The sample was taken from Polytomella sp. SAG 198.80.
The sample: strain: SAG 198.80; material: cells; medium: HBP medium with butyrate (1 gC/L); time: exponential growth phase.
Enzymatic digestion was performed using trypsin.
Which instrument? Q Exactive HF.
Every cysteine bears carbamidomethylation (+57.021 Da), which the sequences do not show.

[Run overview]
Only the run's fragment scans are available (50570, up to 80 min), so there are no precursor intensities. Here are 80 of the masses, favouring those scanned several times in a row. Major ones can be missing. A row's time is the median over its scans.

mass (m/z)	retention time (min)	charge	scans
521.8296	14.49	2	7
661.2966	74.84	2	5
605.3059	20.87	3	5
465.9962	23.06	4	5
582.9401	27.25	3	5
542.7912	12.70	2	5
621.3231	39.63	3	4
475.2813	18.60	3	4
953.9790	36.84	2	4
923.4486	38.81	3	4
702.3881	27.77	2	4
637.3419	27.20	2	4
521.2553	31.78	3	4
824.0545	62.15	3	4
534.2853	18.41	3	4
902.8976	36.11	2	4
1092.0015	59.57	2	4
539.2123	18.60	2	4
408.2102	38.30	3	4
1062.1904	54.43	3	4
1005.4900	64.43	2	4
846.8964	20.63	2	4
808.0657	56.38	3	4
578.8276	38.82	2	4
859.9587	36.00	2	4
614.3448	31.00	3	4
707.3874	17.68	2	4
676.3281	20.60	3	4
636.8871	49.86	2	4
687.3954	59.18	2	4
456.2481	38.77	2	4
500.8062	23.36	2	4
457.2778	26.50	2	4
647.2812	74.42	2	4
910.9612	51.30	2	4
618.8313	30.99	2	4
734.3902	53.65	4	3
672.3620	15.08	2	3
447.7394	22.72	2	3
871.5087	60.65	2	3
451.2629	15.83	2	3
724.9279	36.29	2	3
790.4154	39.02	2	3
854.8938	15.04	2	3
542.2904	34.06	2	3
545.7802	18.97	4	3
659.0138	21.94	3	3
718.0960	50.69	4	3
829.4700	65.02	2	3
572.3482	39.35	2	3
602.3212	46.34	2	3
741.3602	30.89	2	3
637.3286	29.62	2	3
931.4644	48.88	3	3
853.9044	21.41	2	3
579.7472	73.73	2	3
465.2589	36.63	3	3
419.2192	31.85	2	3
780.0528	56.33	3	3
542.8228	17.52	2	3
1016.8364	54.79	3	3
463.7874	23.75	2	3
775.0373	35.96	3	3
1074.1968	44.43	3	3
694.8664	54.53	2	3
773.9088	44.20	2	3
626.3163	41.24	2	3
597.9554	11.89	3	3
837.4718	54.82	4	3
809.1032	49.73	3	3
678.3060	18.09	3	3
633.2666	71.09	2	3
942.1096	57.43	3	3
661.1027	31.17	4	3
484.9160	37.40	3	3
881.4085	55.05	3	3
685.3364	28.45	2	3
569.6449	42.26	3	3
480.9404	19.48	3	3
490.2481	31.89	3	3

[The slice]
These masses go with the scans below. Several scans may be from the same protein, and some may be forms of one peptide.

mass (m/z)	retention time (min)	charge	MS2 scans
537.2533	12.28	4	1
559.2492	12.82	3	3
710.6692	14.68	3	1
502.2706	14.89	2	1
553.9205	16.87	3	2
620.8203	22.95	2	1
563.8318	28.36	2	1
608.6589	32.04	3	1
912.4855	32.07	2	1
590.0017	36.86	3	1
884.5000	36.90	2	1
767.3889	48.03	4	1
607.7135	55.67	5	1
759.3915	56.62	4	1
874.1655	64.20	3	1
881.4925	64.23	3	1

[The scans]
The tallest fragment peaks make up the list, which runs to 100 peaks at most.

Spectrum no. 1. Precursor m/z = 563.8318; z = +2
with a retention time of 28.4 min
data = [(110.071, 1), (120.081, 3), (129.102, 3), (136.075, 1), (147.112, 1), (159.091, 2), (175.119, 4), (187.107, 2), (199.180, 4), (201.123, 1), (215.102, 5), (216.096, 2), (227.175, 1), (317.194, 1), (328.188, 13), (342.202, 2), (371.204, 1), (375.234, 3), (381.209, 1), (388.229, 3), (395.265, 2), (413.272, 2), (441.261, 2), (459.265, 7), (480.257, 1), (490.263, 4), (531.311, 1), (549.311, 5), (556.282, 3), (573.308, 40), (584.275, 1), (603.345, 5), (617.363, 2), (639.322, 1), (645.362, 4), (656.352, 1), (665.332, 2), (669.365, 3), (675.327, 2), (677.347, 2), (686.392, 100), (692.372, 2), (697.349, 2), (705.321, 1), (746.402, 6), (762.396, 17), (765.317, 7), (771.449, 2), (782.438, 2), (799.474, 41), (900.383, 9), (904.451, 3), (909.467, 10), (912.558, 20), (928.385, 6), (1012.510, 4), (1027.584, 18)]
Peptide: VDLIINAAAAR
Chance of being right: 0.99
Alternative assignments: none
From: Alcohol dehydrogenase-like C-terminal domain-containing protein (PPAR00522_LOCUS15429, A0A7S0V6N0, Polytomella parva)
Fragment assignments: 175.119: y1, 187.107: a2, 199.180: internal-LI-CO, 215.102: b2, 227.175: internal-LI, 317.194: y3, 328.188: b3, 342.202: internal-DLI, 371.204: y4-NH3, 388.229: y4, 459.265: y5, 556.282: y6-NH3, 573.308: y6, 669.365: y7-NH3, 686.392: y7, 799.474: y8, 912.558: y9, 1027.584: y10

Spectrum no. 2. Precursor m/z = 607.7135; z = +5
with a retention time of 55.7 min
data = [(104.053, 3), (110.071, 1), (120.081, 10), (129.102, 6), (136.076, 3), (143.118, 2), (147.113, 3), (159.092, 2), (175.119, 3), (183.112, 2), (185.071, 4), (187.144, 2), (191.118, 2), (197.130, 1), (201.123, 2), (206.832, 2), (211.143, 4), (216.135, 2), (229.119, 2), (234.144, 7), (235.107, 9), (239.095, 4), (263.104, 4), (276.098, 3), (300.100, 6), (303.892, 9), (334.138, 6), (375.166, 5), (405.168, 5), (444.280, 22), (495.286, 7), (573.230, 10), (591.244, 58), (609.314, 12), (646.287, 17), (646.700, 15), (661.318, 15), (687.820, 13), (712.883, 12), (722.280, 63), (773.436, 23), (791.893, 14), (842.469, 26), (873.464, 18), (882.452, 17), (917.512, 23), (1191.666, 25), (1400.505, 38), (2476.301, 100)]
Peptide: KDMTDMLDFAALHNIKPM[+15.9949]IELFPLSK
Chance of being right: 0.90
Alternative assignments: none
From: Alcohol dehydrogenase-like C-terminal domain-containing protein (PPAR00522_LOCUS15429, A0A7S0V6N0, Polytomella parva)
Fragment assignments: 104.053: M immonium, 110.071: H immonium, 120.081: F immonium, 129.102: y1-H2O, 147.113: y1, 216.135: a2, 234.144: y2, 334.138: internal-DFA, 375.166: b3, 444.280: y4, 573.230: b5-H2O, 591.244: b5, 646.700: y17³⁺, 722.280: b6, 773.436: y13²⁺

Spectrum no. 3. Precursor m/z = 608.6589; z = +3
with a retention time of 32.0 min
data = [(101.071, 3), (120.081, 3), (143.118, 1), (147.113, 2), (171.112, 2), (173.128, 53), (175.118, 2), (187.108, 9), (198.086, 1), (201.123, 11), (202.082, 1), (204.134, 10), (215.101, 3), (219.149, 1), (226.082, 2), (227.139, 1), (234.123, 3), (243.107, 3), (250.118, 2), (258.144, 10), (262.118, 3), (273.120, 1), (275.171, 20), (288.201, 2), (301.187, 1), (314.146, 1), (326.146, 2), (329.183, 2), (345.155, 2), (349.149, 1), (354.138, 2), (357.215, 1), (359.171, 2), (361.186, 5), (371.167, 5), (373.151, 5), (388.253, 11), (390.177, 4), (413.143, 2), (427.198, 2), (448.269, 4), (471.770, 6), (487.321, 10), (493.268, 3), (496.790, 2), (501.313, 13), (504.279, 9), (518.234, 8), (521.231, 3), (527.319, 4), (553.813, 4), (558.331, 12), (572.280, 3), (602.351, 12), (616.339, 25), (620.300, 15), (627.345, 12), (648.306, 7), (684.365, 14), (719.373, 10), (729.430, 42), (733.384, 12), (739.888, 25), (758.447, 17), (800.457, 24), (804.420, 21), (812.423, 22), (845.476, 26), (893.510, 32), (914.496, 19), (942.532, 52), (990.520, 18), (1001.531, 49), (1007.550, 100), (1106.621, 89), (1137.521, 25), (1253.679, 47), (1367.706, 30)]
Peptide: SLGAQNFVNYKDVIAGK
Chance of being right: 0.99
Alternative assignments: none
From: Alcohol dehydrogenase-like C-terminal domain-containing protein (PPAR00522_LOCUS15429, A0A7S0V6N0, Polytomella parva)
Fragment assignments: 101.071: Q immonium, 120.081: F immonium, 143.118: internal-LG-CO, 147.113: y1, 171.112: internal-LG, 173.128: a2, 187.108: y2-NH3, 201.123: b2, 204.134: y2, 215.101: internal-DV, 234.123: internal-NF-CO, 243.107: internal-QN, 258.144: b3, 262.118: internal-NF, 275.171: y3, 301.187: a4, 314.146: internal-AQN, 329.183: b4, 357.215: y7-NH3²⁺, 361.186: internal-NFV, 371.167: internal-GAQN, 388.253: y4, 390.177: internal-QNF, 487.321: y5, 504.279: y9²⁺, 521.231: internal-NYKD, 553.813: y10²⁺, 602.351: y6, 627.345: y11²⁺, 684.365: y12²⁺, 739.888: y13-NH3²⁺, 812.423: y15²⁺, 893.510: y8, 990.520: y9-NH3, 1007.550: y9, 1106.621: y10, 1253.679: y11, 1367.706: y12

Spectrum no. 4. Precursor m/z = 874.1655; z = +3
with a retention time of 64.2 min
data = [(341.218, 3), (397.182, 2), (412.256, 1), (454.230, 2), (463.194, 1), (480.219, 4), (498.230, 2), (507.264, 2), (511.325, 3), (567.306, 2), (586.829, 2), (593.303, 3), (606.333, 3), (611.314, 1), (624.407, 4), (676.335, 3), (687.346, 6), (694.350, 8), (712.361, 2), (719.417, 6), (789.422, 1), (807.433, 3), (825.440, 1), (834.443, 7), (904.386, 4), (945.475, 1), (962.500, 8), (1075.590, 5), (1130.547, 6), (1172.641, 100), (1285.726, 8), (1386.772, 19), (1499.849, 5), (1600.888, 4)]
Peptide: LVQIGIPGGNATITLPLQDIVFGQR
Chance of being right: 0.99
Alternative assignments: none
From: Alcohol dehydrogenase-like C-terminal domain-containing protein (PPAR00522_LOCUS15429, A0A7S0V6N0, Polytomella parva)
Fragment assignments: 341.218: b3, 397.182: internal-PGGNA, 412.256: internal-QIGI, 454.230: internal-PLQD, 498.230: internal-PGGNAT, 507.264: y4, 511.325: b5, 586.829: y10²⁺, 606.333: y5, 624.407: b6, 719.417: y6, 834.443: y7, 945.475: y8-NH3, 962.500: y8, 1075.590: y9, 1172.641: y10, 1285.726: y11, 1386.772: y12, 1499.849: y13, 1600.888: y14

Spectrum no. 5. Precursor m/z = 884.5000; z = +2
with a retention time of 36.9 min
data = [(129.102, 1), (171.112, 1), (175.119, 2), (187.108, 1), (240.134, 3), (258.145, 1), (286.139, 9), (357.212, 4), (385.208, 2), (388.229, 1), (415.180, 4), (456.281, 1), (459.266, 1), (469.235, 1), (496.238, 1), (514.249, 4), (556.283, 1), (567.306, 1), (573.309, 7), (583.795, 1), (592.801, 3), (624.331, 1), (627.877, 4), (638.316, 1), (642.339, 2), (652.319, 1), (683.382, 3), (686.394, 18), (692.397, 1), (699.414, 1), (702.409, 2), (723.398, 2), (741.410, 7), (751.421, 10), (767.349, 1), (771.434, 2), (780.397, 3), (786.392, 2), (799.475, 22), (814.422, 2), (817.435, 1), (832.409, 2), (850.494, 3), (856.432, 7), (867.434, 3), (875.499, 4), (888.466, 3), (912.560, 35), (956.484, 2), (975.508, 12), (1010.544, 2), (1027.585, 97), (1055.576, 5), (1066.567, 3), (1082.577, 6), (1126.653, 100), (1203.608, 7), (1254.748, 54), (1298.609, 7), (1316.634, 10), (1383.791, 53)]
Against scan 1, this peptide measures about 641.34 Da heavier. Recurring here: that scan's y1, y4, y5, y6, y7, y8, y9 and y10. Shifted by that mass: scan 1's b2 to 856.432 (b8 here).
Peptide: VADVEKVDLIINAAAAR
Chance of being right: 0.99
Alternative assignments: none
From: Alcohol dehydrogenase-like C-terminal domain-containing protein (PPAR00522_LOCUS15429, A0A7S0V6N0, Polytomella parva)
Fragment assignments: 171.112: b2, 175.119: y1, 258.145: a3, 286.139: b3, 357.212: a4, 385.208: b4, 388.229: y4, 415.180: internal-ADVE, 456.281: internal-VEKV, 459.266: y5, 496.238: b5-H2O, 514.249: b5, 556.283: y6-NH3, 573.309: y6, 624.331: b6-H2O, 627.877: y12²⁺, 642.339: b6, 686.394: y7, 692.397: y13²⁺, 723.398: b7-H2O, 741.410: b7, 799.475: y8, 856.432: b8, 875.499: p-H2O²⁺, 912.560: y9, 1027.585: y10, 1126.653: y11, 1254.748: y12, 1383.791: y13

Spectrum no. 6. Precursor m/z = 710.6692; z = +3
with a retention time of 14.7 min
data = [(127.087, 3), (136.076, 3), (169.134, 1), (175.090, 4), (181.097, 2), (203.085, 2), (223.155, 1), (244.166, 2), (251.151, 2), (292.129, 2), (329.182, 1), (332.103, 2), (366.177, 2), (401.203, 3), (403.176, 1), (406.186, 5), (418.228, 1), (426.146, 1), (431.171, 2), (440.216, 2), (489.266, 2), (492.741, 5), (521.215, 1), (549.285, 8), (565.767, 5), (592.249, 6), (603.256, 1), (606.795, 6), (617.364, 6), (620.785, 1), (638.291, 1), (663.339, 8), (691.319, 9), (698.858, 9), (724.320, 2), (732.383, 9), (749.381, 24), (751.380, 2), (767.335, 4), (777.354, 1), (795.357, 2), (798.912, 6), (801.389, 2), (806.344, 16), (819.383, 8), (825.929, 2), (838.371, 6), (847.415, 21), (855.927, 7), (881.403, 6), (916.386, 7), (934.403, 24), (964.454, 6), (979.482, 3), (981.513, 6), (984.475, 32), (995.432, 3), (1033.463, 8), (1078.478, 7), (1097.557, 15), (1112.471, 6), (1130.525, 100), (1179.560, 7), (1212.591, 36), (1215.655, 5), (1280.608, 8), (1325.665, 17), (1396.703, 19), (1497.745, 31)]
Peptide: AMGCNVTAIDIHDDKAAEAK
Chance of being right: 0.99
Alternative assignments: none
From: Alcohol dehydrogenase-like C-terminal domain-containing protein (PPAR00522_LOCUS15429, A0A7S0V6N0, Polytomella parva)
Fragment assignments: 175.090: a2, 203.085: b2, 223.155: internal-IH-CO, 251.151: internal-IH, 329.182: y3-H2O, 332.103: internal-GCN, 366.177: internal-DIH, 401.203: y4-NH3, 418.228: y4, 431.171: internal-GCNV, 489.266: y5, 492.741: y9²⁺, 549.285: y10²⁺, 606.795: y11²⁺, 617.364: y6, 663.339: y12²⁺, 698.858: y13²⁺, 732.383: y7, 749.381: y14²⁺, 798.912: y15²⁺, 847.415: y8, 855.927: y16²⁺, 964.454: y18²⁺, 984.475: y9, 1097.557: y10, 1212.591: y11, 1325.665: y12, 1396.703: y13, 1497.745: y14
Looks chimeric with: YQPVQDVADACR (2+), giving 292.129: b2, 406.186: y3, 521.215: y4, 592.249: y5, 691.319: y6, 806.344: y7, 934.403: y8, 1130.525: y10

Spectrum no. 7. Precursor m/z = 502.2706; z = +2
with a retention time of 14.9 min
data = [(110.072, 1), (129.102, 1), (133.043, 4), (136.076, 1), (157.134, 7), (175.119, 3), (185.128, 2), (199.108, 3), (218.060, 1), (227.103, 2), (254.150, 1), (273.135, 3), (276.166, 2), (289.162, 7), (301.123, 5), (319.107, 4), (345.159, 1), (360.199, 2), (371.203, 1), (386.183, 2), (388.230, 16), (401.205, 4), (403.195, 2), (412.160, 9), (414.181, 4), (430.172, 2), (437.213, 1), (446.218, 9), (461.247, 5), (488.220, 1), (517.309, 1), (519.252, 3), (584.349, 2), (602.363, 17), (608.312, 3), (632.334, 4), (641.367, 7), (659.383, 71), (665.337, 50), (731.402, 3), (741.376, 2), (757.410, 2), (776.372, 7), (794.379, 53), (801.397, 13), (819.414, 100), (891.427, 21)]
Peptide: ALCGTIVGGR
Chance of being right: 0.99
Alternative assignments: none
From: Alcohol dehydrogenase-like C-terminal domain-containing protein (PPAR00522_LOCUS15429, A0A7S0V6N0, Polytomella parva)
Fragment assignments: 133.043: C(cam) immonium, 157.134: a2, 175.119: y1, 185.128: b2, 218.060: internal-CG, 289.162: y3, 319.107: internal-CGT, 345.159: b3, 371.203: y4-NH3, 388.230: y4, 401.205: y8-H2O²⁺, 584.349: y6-H2O, 602.363: y6, 641.367: y7-H2O, 659.383: y7, 801.397: y8-H2O, 819.414: y8

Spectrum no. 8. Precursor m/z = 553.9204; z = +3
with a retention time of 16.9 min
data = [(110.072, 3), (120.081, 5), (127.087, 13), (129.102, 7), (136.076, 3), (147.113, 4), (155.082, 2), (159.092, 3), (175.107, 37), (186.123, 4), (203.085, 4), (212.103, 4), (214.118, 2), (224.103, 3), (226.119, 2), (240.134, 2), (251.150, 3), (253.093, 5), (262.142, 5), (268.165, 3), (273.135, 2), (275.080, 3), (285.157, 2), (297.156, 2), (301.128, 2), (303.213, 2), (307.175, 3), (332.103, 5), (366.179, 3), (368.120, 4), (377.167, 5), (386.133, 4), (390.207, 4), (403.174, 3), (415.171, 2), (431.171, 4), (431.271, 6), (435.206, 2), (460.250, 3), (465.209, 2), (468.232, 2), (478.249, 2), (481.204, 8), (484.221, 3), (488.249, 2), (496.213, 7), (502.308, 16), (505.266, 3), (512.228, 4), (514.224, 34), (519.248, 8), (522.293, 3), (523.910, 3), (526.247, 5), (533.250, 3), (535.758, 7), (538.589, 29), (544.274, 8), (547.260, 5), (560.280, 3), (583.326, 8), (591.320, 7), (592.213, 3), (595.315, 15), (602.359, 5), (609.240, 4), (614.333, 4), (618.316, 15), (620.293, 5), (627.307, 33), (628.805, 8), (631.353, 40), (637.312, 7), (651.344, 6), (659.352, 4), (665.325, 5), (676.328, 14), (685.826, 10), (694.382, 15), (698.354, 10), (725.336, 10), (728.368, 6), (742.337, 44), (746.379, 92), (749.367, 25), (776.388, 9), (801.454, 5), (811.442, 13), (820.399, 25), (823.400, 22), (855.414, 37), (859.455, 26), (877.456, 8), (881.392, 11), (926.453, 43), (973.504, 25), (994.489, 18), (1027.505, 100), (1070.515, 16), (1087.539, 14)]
Relative to scan 6, this peptide measures about 470.25 Da lighter. Recurring here: scan 6's b2. Shifted by that mass: scan 6's y6 to 147.113 (y1 here), y7 to 262.142 (y2 here), y8 to 377.167 (y3 here), y9 to 514.224 (y4 here), y10 to 627.307 (y5 here).
Peptide: AMGCNVTAIDIHDDK
Chance of being right: 0.99
Alternative assignments: none
From: Alcohol dehydrogenase-like C-terminal domain-containing protein (PPAR00522_LOCUS15429, A0A7S0V6N0, Polytomella parva)
Fragment assignments: 110.072: H immonium, 129.102: y1-H2O, 147.113: y1, 203.085: b2, 262.142: y2, 332.103: internal-GCN, 366.179: internal-DIH, 368.120: internal-HDD, 377.167: y3, 431.171: internal-GCNV, 481.204: internal-DIHD, 496.213: y4-H2O, 514.224: y4, 627.307: y5, 742.337: y6, 855.414: y7, 926.453: y8, 1027.505: y9

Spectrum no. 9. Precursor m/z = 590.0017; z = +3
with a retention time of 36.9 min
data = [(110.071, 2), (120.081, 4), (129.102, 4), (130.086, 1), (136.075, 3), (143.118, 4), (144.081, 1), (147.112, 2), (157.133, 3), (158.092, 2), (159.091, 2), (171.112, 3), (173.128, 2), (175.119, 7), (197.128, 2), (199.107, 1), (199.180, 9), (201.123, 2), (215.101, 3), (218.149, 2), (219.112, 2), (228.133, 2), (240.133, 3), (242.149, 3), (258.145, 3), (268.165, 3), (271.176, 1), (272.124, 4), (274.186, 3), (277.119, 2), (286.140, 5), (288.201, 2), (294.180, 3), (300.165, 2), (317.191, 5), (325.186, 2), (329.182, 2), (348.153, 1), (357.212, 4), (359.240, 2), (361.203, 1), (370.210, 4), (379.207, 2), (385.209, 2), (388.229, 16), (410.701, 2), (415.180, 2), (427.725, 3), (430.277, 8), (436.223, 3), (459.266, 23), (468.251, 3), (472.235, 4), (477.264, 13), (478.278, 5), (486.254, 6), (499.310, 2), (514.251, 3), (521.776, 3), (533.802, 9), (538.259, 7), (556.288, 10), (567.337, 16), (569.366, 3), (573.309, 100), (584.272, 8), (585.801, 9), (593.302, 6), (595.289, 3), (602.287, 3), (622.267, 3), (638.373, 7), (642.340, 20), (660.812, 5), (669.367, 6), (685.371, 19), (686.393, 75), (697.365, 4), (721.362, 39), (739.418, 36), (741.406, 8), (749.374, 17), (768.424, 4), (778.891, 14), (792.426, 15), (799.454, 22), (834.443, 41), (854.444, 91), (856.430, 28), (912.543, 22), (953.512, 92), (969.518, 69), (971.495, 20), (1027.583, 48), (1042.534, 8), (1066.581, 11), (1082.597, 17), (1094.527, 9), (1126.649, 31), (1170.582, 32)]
The same neutral mass as scan 5, in a different charge state and at about the same time. The peaks in common include scan 5's b8, y1, y4, y5, y6, y7, y10 and y11.
Peptide: VADVEKVDLIINAAAAR
Chance of being right: 0.99
Alternative assignments: none
From: Alcohol dehydrogenase-like C-terminal domain-containing protein (PPAR00522_LOCUS15429, A0A7S0V6N0, Polytomella parva)
Fragment assignments: 143.118: a2, 158.092: y1-NH3, 171.112: b2, 175.119: y1, 215.101: internal-DV, 228.133: internal-IN, 258.145: a3, 286.140: b3, 300.165: y3-NH3, 317.191: y3, 357.212: a4, 370.210: internal-INAA, 385.209: b4, 388.229: y4, 415.180: internal-ADVE, 459.266: y5, 472.235: internal-DVEK, 486.254: a5, 514.251: b5, 556.288: y6-NH3, 573.309: y6, 642.340: b6, 669.367: y7-NH3, 686.393: y7, 741.406: b7, 799.454: y15²⁺, 856.430: b8, 969.518: b9, 1027.583: y10, 1082.597: b10, 1126.649: y11
Looks chimeric with: LPDASLGAAHIQDVFGR (3+), giving 379.207: y3, 478.278: y4, 593.302: y5, 721.362: y6, 834.443: y7, 1042.534: y9

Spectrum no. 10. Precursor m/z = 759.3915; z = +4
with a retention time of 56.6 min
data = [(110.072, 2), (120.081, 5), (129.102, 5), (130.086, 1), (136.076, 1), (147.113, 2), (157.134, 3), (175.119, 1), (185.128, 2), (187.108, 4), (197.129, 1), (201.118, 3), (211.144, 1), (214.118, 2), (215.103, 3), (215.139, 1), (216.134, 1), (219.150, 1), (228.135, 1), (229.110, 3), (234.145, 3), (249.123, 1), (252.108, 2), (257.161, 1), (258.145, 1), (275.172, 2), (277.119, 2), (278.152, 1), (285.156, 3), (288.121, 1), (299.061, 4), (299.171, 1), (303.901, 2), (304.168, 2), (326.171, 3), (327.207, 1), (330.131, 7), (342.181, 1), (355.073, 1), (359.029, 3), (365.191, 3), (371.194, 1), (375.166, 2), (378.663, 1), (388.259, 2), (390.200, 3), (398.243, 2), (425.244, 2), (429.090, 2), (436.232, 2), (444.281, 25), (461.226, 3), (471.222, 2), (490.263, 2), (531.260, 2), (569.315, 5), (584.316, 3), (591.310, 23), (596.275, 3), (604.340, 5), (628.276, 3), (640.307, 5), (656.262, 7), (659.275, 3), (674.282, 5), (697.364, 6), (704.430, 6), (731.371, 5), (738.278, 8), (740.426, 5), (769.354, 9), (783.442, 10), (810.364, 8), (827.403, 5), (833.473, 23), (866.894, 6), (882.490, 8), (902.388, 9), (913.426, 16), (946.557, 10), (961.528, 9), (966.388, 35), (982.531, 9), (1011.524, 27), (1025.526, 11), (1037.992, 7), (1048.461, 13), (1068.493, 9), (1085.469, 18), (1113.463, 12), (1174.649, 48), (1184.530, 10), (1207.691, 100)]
The same neutral mass as scan 2, at another charge. A modification may sit on another residue here, which would move the fragments between the two sites. Shared peaks include scan 2's b3, y1, y2 and y4.
Peptide: KDMTDM[+15.9949]LDFAALHNIKPMIELFPLSK
Chance of being right: 0.70
Alternative assignments: KDM[+15.9949]TDMLDFAALHNIKPMIELFPLSK, 0.25
From: Alcohol dehydrogenase-like C-terminal domain-containing protein (PPAR00522_LOCUS15429, A0A7S0V6N0, Polytomella parva)
Fragment assignments (top candidate): 110.072: H immonium, 120.081: F immonium, 129.102: y1-H2O, 130.086: y1-NH3, 147.113: y1, 216.134: a2, 234.145: y2, 342.181: internal-PMI, 365.191: internal-LHN, 375.166: b3, 390.200: internal-ELF, 436.232: internal-ALHN, 444.281: y4, 471.222: internal-PMIE, 628.276: b11²⁺, 674.282: b6-CH4SO, 704.430: y6, 738.278: b6, 810.364: b14²⁺, 833.473: y7, 866.894: b15²⁺, 902.388: b8-CH4SO, 946.557: y8, 966.388: b8, 1085.469: a9, 1113.463: b9, 1174.649: y10

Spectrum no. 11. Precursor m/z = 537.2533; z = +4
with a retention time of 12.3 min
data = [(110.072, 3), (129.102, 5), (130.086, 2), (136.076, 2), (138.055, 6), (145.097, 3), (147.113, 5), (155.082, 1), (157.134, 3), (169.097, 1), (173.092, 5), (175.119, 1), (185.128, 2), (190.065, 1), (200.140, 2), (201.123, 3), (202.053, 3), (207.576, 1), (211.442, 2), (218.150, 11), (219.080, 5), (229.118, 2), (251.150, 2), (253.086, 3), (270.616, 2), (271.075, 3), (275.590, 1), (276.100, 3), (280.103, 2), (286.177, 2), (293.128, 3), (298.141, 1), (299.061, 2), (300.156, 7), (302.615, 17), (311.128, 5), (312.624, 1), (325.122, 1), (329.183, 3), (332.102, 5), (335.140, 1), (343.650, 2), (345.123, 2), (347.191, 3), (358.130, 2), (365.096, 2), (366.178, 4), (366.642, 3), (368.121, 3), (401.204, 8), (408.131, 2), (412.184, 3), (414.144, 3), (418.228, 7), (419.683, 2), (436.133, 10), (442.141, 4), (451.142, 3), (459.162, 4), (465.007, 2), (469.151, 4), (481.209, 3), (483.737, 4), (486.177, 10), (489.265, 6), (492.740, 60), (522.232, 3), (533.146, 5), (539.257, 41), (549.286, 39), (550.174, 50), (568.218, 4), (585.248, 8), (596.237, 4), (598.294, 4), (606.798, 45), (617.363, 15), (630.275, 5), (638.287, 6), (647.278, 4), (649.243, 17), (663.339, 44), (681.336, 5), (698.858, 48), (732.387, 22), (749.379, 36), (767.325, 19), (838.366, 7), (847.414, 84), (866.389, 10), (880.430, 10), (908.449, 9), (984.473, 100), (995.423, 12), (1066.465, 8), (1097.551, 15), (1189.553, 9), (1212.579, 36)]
Against scan 6, this peptide measures about 16.00 Da heavier. The peaks in common include scan 6's y9²⁺, y10, y10²⁺, y11, y11²⁺, y12²⁺, y13²⁺ and y14²⁺. Moved by the same mass: that scan's b2 to 219.080.
Peptide: AM[+15.9949]GCNVTAIDIHDDKAAEAK
Chance of being right: 0.99
Alternative assignments: none
From: Alcohol dehydrogenase-like C-terminal domain-containing protein (PPAR00522_LOCUS15429, A0A7S0V6N0, Polytomella parva)
Fragment assignments: 110.072: H immonium, 129.102: y1-H2O, 130.086: y1-NH3, 145.097: internal-TA-CO, 147.113: y1, 155.082: b2-CH4SO, 157.134: internal-AI-CO, 173.092: internal-TA, 185.128: internal-AI, 200.140: y2-H2O, 201.123: y2-NH3, 218.150: y2, 219.080: b2, 229.118: internal-ID, 251.150: internal-IH, 276.100: b3, 286.177: internal-TAI, 300.156: internal-AID, 329.183: y3-H2O, 332.102: internal-GCN, 347.191: y3, 365.096: internal-M[+15.9949]GC, 366.178: internal-DIH, 368.121: internal-HDD, 401.204: y4-NH3, 418.228: y4, 436.133: b4, 483.737: y9-H2O²⁺, 486.177: b5-CH4SO, 489.265: y5, 492.740: y9²⁺, 533.146: b5-NH3, 549.286: y10²⁺, 550.174: b5, 585.248: b6-CH4SO, 606.798: y11²⁺, 617.363: y6, 649.243: b6, 663.339: y12²⁺, 698.858: y13²⁺, 732.387: y7, 749.379: y14²⁺, 847.414: y8, 984.473: y9, 1097.551: y10, 1212.579: y11

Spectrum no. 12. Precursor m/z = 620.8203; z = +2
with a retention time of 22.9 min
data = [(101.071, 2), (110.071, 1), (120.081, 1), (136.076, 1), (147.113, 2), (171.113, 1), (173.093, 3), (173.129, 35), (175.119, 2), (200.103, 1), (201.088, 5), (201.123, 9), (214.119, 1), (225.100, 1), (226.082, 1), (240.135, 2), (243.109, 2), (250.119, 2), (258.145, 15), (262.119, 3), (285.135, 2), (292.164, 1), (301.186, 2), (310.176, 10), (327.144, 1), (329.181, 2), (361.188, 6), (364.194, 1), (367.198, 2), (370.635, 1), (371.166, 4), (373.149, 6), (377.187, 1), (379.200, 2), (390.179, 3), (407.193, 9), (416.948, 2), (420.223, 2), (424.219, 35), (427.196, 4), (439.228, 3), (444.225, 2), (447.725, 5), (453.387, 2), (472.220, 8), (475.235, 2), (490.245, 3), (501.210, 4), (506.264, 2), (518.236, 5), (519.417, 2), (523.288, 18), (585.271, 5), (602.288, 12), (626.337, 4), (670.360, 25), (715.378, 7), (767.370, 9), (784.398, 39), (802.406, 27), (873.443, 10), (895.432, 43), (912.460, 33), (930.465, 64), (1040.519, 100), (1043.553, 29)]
Compared with scan 3, the neutral mass is about 583.33 Da lighter. Shared peaks include that scan's b2, b3, b4 and y1. Shifted by that mass: scan 3's y8 to 310.176 (y2 here), y9 to 424.219 (y3 here), y10 to 523.288 (y4 here), y11 to 670.360 (y5 here).
Peptide: SLGAQNFVNYK
Chance of being right: 0.99
Alternative assignments: none
From: Alcohol dehydrogenase-like C-terminal domain-containing protein (PPAR00522_LOCUS15429, A0A7S0V6N0, Polytomella parva)
Fragment assignments: 101.071: Q immonium, 120.081: F immonium, 136.076: Y immonium, 147.113: y1, 171.113: internal-LG, 173.129: a2, 200.103: internal-AQ, 201.123: b2, 214.119: internal-VN, 240.135: b3-H2O, 243.109: internal-QN, 258.145: b3, 262.119: internal-NF, 292.164: y2-H2O, 301.186: a4, 310.176: y2, 329.181: b4, 361.188: internal-NFV, 371.166: internal-GAQN, 390.179: internal-QNF, 407.193: y3-NH3, 424.219: y3, 439.228: b5-H2O, 506.264: y4-NH3, 523.288: y4, 670.360: y5, 767.370: y6-NH3, 784.398: y6, 895.432: y7-NH3, 912.460: y7, 1040.519: y9

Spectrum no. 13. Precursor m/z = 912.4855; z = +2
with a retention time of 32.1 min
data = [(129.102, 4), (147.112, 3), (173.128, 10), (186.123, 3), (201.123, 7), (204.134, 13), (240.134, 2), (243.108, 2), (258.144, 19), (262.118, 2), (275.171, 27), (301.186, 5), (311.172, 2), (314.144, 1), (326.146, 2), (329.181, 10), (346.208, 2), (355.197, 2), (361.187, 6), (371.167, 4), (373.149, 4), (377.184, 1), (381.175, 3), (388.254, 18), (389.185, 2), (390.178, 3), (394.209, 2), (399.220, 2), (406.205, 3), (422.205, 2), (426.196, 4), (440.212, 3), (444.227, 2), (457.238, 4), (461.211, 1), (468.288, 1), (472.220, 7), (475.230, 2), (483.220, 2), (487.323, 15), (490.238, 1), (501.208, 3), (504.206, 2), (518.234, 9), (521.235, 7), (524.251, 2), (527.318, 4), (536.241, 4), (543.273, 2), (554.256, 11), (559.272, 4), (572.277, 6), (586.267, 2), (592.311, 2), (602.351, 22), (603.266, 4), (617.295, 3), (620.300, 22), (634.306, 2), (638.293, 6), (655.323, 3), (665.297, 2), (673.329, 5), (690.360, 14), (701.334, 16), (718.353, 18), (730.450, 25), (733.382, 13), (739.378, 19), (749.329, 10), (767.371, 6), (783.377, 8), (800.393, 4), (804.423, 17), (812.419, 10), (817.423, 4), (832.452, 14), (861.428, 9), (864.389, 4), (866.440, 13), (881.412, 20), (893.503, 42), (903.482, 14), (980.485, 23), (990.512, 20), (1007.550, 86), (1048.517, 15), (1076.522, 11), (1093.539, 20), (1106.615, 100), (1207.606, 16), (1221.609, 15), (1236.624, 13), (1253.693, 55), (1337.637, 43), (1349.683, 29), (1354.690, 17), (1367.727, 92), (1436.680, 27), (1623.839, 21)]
The same neutral mass as scan 3, at another charge and at about the same time. Recurring here: scan 3's y5, y6, y8, y9, y10, y11, y12 and y15²⁺.
Peptide: SLGAQNFVNYKDVIAGK
Chance of being right: 0.99
Alternative assignments: none
From: Alcohol dehydrogenase-like C-terminal domain-containing protein (PPAR00522_LOCUS15429, A0A7S0V6N0, Polytomella parva)
Fragment assignments: 129.102: y1-H2O, 147.112: y1, 173.128: a2, 186.123: y2-H2O, 201.123: b2, 204.134: y2, 240.134: b3-H2O, 243.108: internal-QN, 258.144: b3, 262.118: internal-NF, 275.171: y3, 301.186: a4, 311.172: b4-H2O, 314.144: internal-AQN, 329.181: b4, 361.187: internal-NFV, 371.167: internal-GAQN, 377.184: internal-VNY, 388.254: y4, 390.178: internal-QNF, 399.220: internal-DVIA, 406.205: internal-NYK, 440.212: b5-NH3, 457.238: b5, 461.211: internal-AQNF, 475.230: internal-NFVN, 487.323: y5, 521.235: internal-NYKD, 524.251: internal-FVNY, 554.256: b6-NH3, 602.351: y6, 690.360: a7, 701.334: b7-NH3, 718.353: b7, 730.450: y7, 800.393: b8-NH3, 812.419: y15²⁺, 817.423: b8, 893.503: y8, 903.482: p-H2O²⁺, 990.512: y9-NH3, 1007.550: y9, 1076.522: b10-H2O, 1106.615: y10, 1253.693: y11, 1337.637: b12, 1367.727: y12, 1623.839: y15

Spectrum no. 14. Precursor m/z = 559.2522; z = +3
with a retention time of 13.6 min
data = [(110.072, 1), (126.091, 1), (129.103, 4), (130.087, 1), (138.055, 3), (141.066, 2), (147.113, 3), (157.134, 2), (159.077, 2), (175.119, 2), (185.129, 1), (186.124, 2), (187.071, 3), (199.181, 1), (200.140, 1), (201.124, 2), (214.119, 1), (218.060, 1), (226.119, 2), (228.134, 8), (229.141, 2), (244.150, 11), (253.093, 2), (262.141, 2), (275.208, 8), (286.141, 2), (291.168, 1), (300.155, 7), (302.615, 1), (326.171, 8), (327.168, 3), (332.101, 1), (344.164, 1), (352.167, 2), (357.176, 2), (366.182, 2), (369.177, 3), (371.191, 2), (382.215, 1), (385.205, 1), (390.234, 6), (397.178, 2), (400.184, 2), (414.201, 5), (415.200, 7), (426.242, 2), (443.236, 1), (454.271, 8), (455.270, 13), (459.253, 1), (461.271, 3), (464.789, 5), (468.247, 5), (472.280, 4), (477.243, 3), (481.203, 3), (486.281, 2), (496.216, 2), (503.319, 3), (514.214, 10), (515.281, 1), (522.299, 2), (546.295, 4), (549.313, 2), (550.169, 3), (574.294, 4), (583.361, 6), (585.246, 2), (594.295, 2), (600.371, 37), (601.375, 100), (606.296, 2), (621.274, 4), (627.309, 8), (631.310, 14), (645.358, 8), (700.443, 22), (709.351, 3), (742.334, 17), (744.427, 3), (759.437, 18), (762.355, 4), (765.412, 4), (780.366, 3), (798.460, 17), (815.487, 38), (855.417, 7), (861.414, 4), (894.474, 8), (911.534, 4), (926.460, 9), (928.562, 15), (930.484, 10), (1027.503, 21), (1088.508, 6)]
Against scan 8, the neutral mass is about 16.00 Da heavier. The peaks in common include scan 8's y1, y2, y5, y6, y7, y8 and y9.
Peptide: AM[+15.9949]GCNVTAIDIHDDK
Chance of being right: 0.90
Alternative assignments: none
From: Alcohol dehydrogenase-like C-terminal domain-containing protein (PPAR00522_LOCUS15429, A0A7S0V6N0, Polytomella parva)
Fragment assignments: 110.072: H immonium, 129.103: y1-H2O, 130.087: y1-NH3, 147.113: y1, 262.141: y2, 496.216: y4-H2O, 550.169: b5, 585.246: b6-CH4SO, 627.309: y5, 742.334: y6, 855.417: y7, 926.460: y8, 1027.503: y9

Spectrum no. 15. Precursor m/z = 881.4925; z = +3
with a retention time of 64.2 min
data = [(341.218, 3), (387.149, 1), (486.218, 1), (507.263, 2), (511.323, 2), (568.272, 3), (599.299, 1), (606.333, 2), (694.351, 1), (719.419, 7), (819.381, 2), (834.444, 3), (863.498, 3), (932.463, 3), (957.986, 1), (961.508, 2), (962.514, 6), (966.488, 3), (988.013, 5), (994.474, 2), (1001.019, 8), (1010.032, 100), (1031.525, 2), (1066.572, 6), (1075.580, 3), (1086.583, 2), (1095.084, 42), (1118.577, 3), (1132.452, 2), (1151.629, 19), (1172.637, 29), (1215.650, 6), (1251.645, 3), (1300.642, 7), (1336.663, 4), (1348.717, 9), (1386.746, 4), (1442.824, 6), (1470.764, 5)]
Peptide: no peptide assigned

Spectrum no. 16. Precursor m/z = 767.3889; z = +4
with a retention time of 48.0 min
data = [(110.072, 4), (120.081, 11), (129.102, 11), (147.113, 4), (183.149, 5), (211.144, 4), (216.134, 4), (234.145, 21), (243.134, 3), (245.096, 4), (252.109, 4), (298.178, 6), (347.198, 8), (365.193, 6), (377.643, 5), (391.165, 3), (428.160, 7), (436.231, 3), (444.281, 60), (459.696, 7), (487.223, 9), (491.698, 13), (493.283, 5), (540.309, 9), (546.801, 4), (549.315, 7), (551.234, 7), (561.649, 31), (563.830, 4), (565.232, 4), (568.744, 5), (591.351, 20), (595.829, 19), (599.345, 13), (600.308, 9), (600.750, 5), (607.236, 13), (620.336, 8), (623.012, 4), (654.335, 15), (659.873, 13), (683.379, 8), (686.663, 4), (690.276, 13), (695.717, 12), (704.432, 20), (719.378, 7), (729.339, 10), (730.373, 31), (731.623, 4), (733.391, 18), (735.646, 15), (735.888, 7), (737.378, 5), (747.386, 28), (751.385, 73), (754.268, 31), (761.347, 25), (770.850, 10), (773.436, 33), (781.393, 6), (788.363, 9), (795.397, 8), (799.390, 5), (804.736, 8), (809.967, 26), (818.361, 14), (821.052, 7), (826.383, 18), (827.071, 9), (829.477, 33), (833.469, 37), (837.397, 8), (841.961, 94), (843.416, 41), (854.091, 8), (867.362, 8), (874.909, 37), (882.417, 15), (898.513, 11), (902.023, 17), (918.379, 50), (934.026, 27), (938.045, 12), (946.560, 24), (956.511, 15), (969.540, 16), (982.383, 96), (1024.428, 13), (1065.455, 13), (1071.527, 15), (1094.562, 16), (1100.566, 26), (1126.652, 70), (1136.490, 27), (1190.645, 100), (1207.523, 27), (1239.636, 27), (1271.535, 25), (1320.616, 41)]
Peptide: KDMTDM[+31.9898]LDFAALHNIKPM[+15.9949]IELFPLSK
Chance of being right: 0.45
Alternative assignments: KDM[+31.9898]TDMLDFAALHNIKPM[+15.9949]IELFPLSK, 0.40
From: Alcohol dehydrogenase-like C-terminal domain-containing protein (PPAR00522_LOCUS15429, A0A7S0V6N0, Polytomella parva)
Fragment assignments (top candidate): 110.072: H immonium, 120.081: F immonium, 129.102: y1-H2O, 147.113: y1, 183.149: internal-PL-CO, 211.144: internal-PL, 216.134: a2, 234.145: y2, 243.134: internal-IE, 245.096: internal-PM[+15.9949], 252.109: internal-HN, 298.178: internal-PLS, 365.193: internal-LHN, 377.643: b6²⁺, 436.231: internal-ALHN, 444.281: y4, 487.223: internal-PM[+15.9949]IE, 491.698: b8²⁺, 561.649: y14³⁺, 563.830: y10-CH4SO²⁺, 565.232: b9²⁺, 591.351: y5, 595.829: y10²⁺, 599.345: y15³⁺, 600.308: internal-PM[+15.9949]IEL, 600.750: b10²⁺, 623.012: y16³⁺, 659.873: y11²⁺, 695.717: y18³⁺, 704.432: y6, 751.385: p-CH4SO⁴⁺, 754.268: b6, 761.347: b13²⁺, 773.436: y13²⁺, 788.363: b20³⁺, 809.967: y14-CH4SO²⁺, 818.361: b14²⁺, 833.469: y7, 841.961: y14²⁺, 867.362: b7, 874.909: b15²⁺, 898.513: y15²⁺, 934.026: y16²⁺, 946.560: y8, 969.540: y17²⁺, 982.383: b8, 1126.652: y10-CH4SO, 1190.645: y10, 1271.535: b11

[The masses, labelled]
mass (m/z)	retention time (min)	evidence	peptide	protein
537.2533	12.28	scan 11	AM[+15.9949]GCNVTAIDIHDDKAAEAK	Alcohol dehydrogenase-like C-terminal domain-containing protein (A0A7S0V6N0)
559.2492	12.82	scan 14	AM[+15.9949]GCNVTAIDIHDDK	Alcohol dehydrogenase-like C-terminal domain-containing protein (A0A7S0V6N0)
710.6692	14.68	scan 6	AMGCNVTAIDIHDDKAAEAK	Alcohol dehydrogenase-like C-terminal domain-containing protein (A0A7S0V6N0)
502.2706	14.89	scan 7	ALCGTIVGGR	Alcohol dehydrogenase-like C-terminal domain-containing protein (A0A7S0V6N0)
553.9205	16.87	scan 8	AMGCNVTAIDIHDDK	Alcohol dehydrogenase-like C-terminal domain-containing protein (A0A7S0V6N0)
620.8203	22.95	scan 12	SLGAQNFVNYK	Alcohol dehydrogenase-like C-terminal domain-containing protein (A0A7S0V6N0)
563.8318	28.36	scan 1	VDLIINAAAAR	Alcohol dehydrogenase-like C-terminal domain-containing protein (A0A7S0V6N0)
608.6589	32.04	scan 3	SLGAQNFVNYKDVIAGK	Alcohol dehydrogenase-like C-terminal domain-containing protein (A0A7S0V6N0)
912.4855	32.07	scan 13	SLGAQNFVNYKDVIAGK	Alcohol dehydrogenase-like C-terminal domain-containing protein (A0A7S0V6N0)
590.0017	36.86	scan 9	VADVEKVDLIINAAAAR	Alcohol dehydrogenase-like C-terminal domain-containing protein (A0A7S0V6N0)
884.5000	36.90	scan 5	VADVEKVDLIINAAAAR	Alcohol dehydrogenase-like C-terminal domain-containing protein (A0A7S0V6N0)
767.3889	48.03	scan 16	KDMTDM[+31.9898]LDFAALHNIKPM[+15.9949]IELFPLSK (site uncertain)	Alcohol dehydrogenase-like C-terminal domain-containing protein (A0A7S0V6N0)
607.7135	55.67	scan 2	KDMTDMLDFAALHNIKPM[+15.9949]IELFPLSK	Alcohol dehydrogenase-like C-terminal domain-containing protein (A0A7S0V6N0)
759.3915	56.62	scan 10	KDMTDM[+15.9949]LDFAALHNIKPMIELFPLSK (site uncertain)	Alcohol dehydrogenase-like C-terminal domain-containing protein (A0A7S0V6N0)
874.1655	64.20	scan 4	LVQIGIPGGNATITLPLQDIVFGQR	Alcohol dehydrogenase-like C-terminal domain-containing protein (A0A7S0V6N0)
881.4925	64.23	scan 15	unknown	-

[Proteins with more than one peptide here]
- Scans 1, 2, 3, 4, 5, 6, 7, 8, 9, 10, 11, 12, 13, 14 and 16: 9 peptides of Alcohol dehydrogenase-like C-terminal domain-containing protein (PPAR00522_LOCUS15429, A0A7S0V6N0, Polytomella parva). These scans cover residues 9-62 and 78-138 of its 140 residues.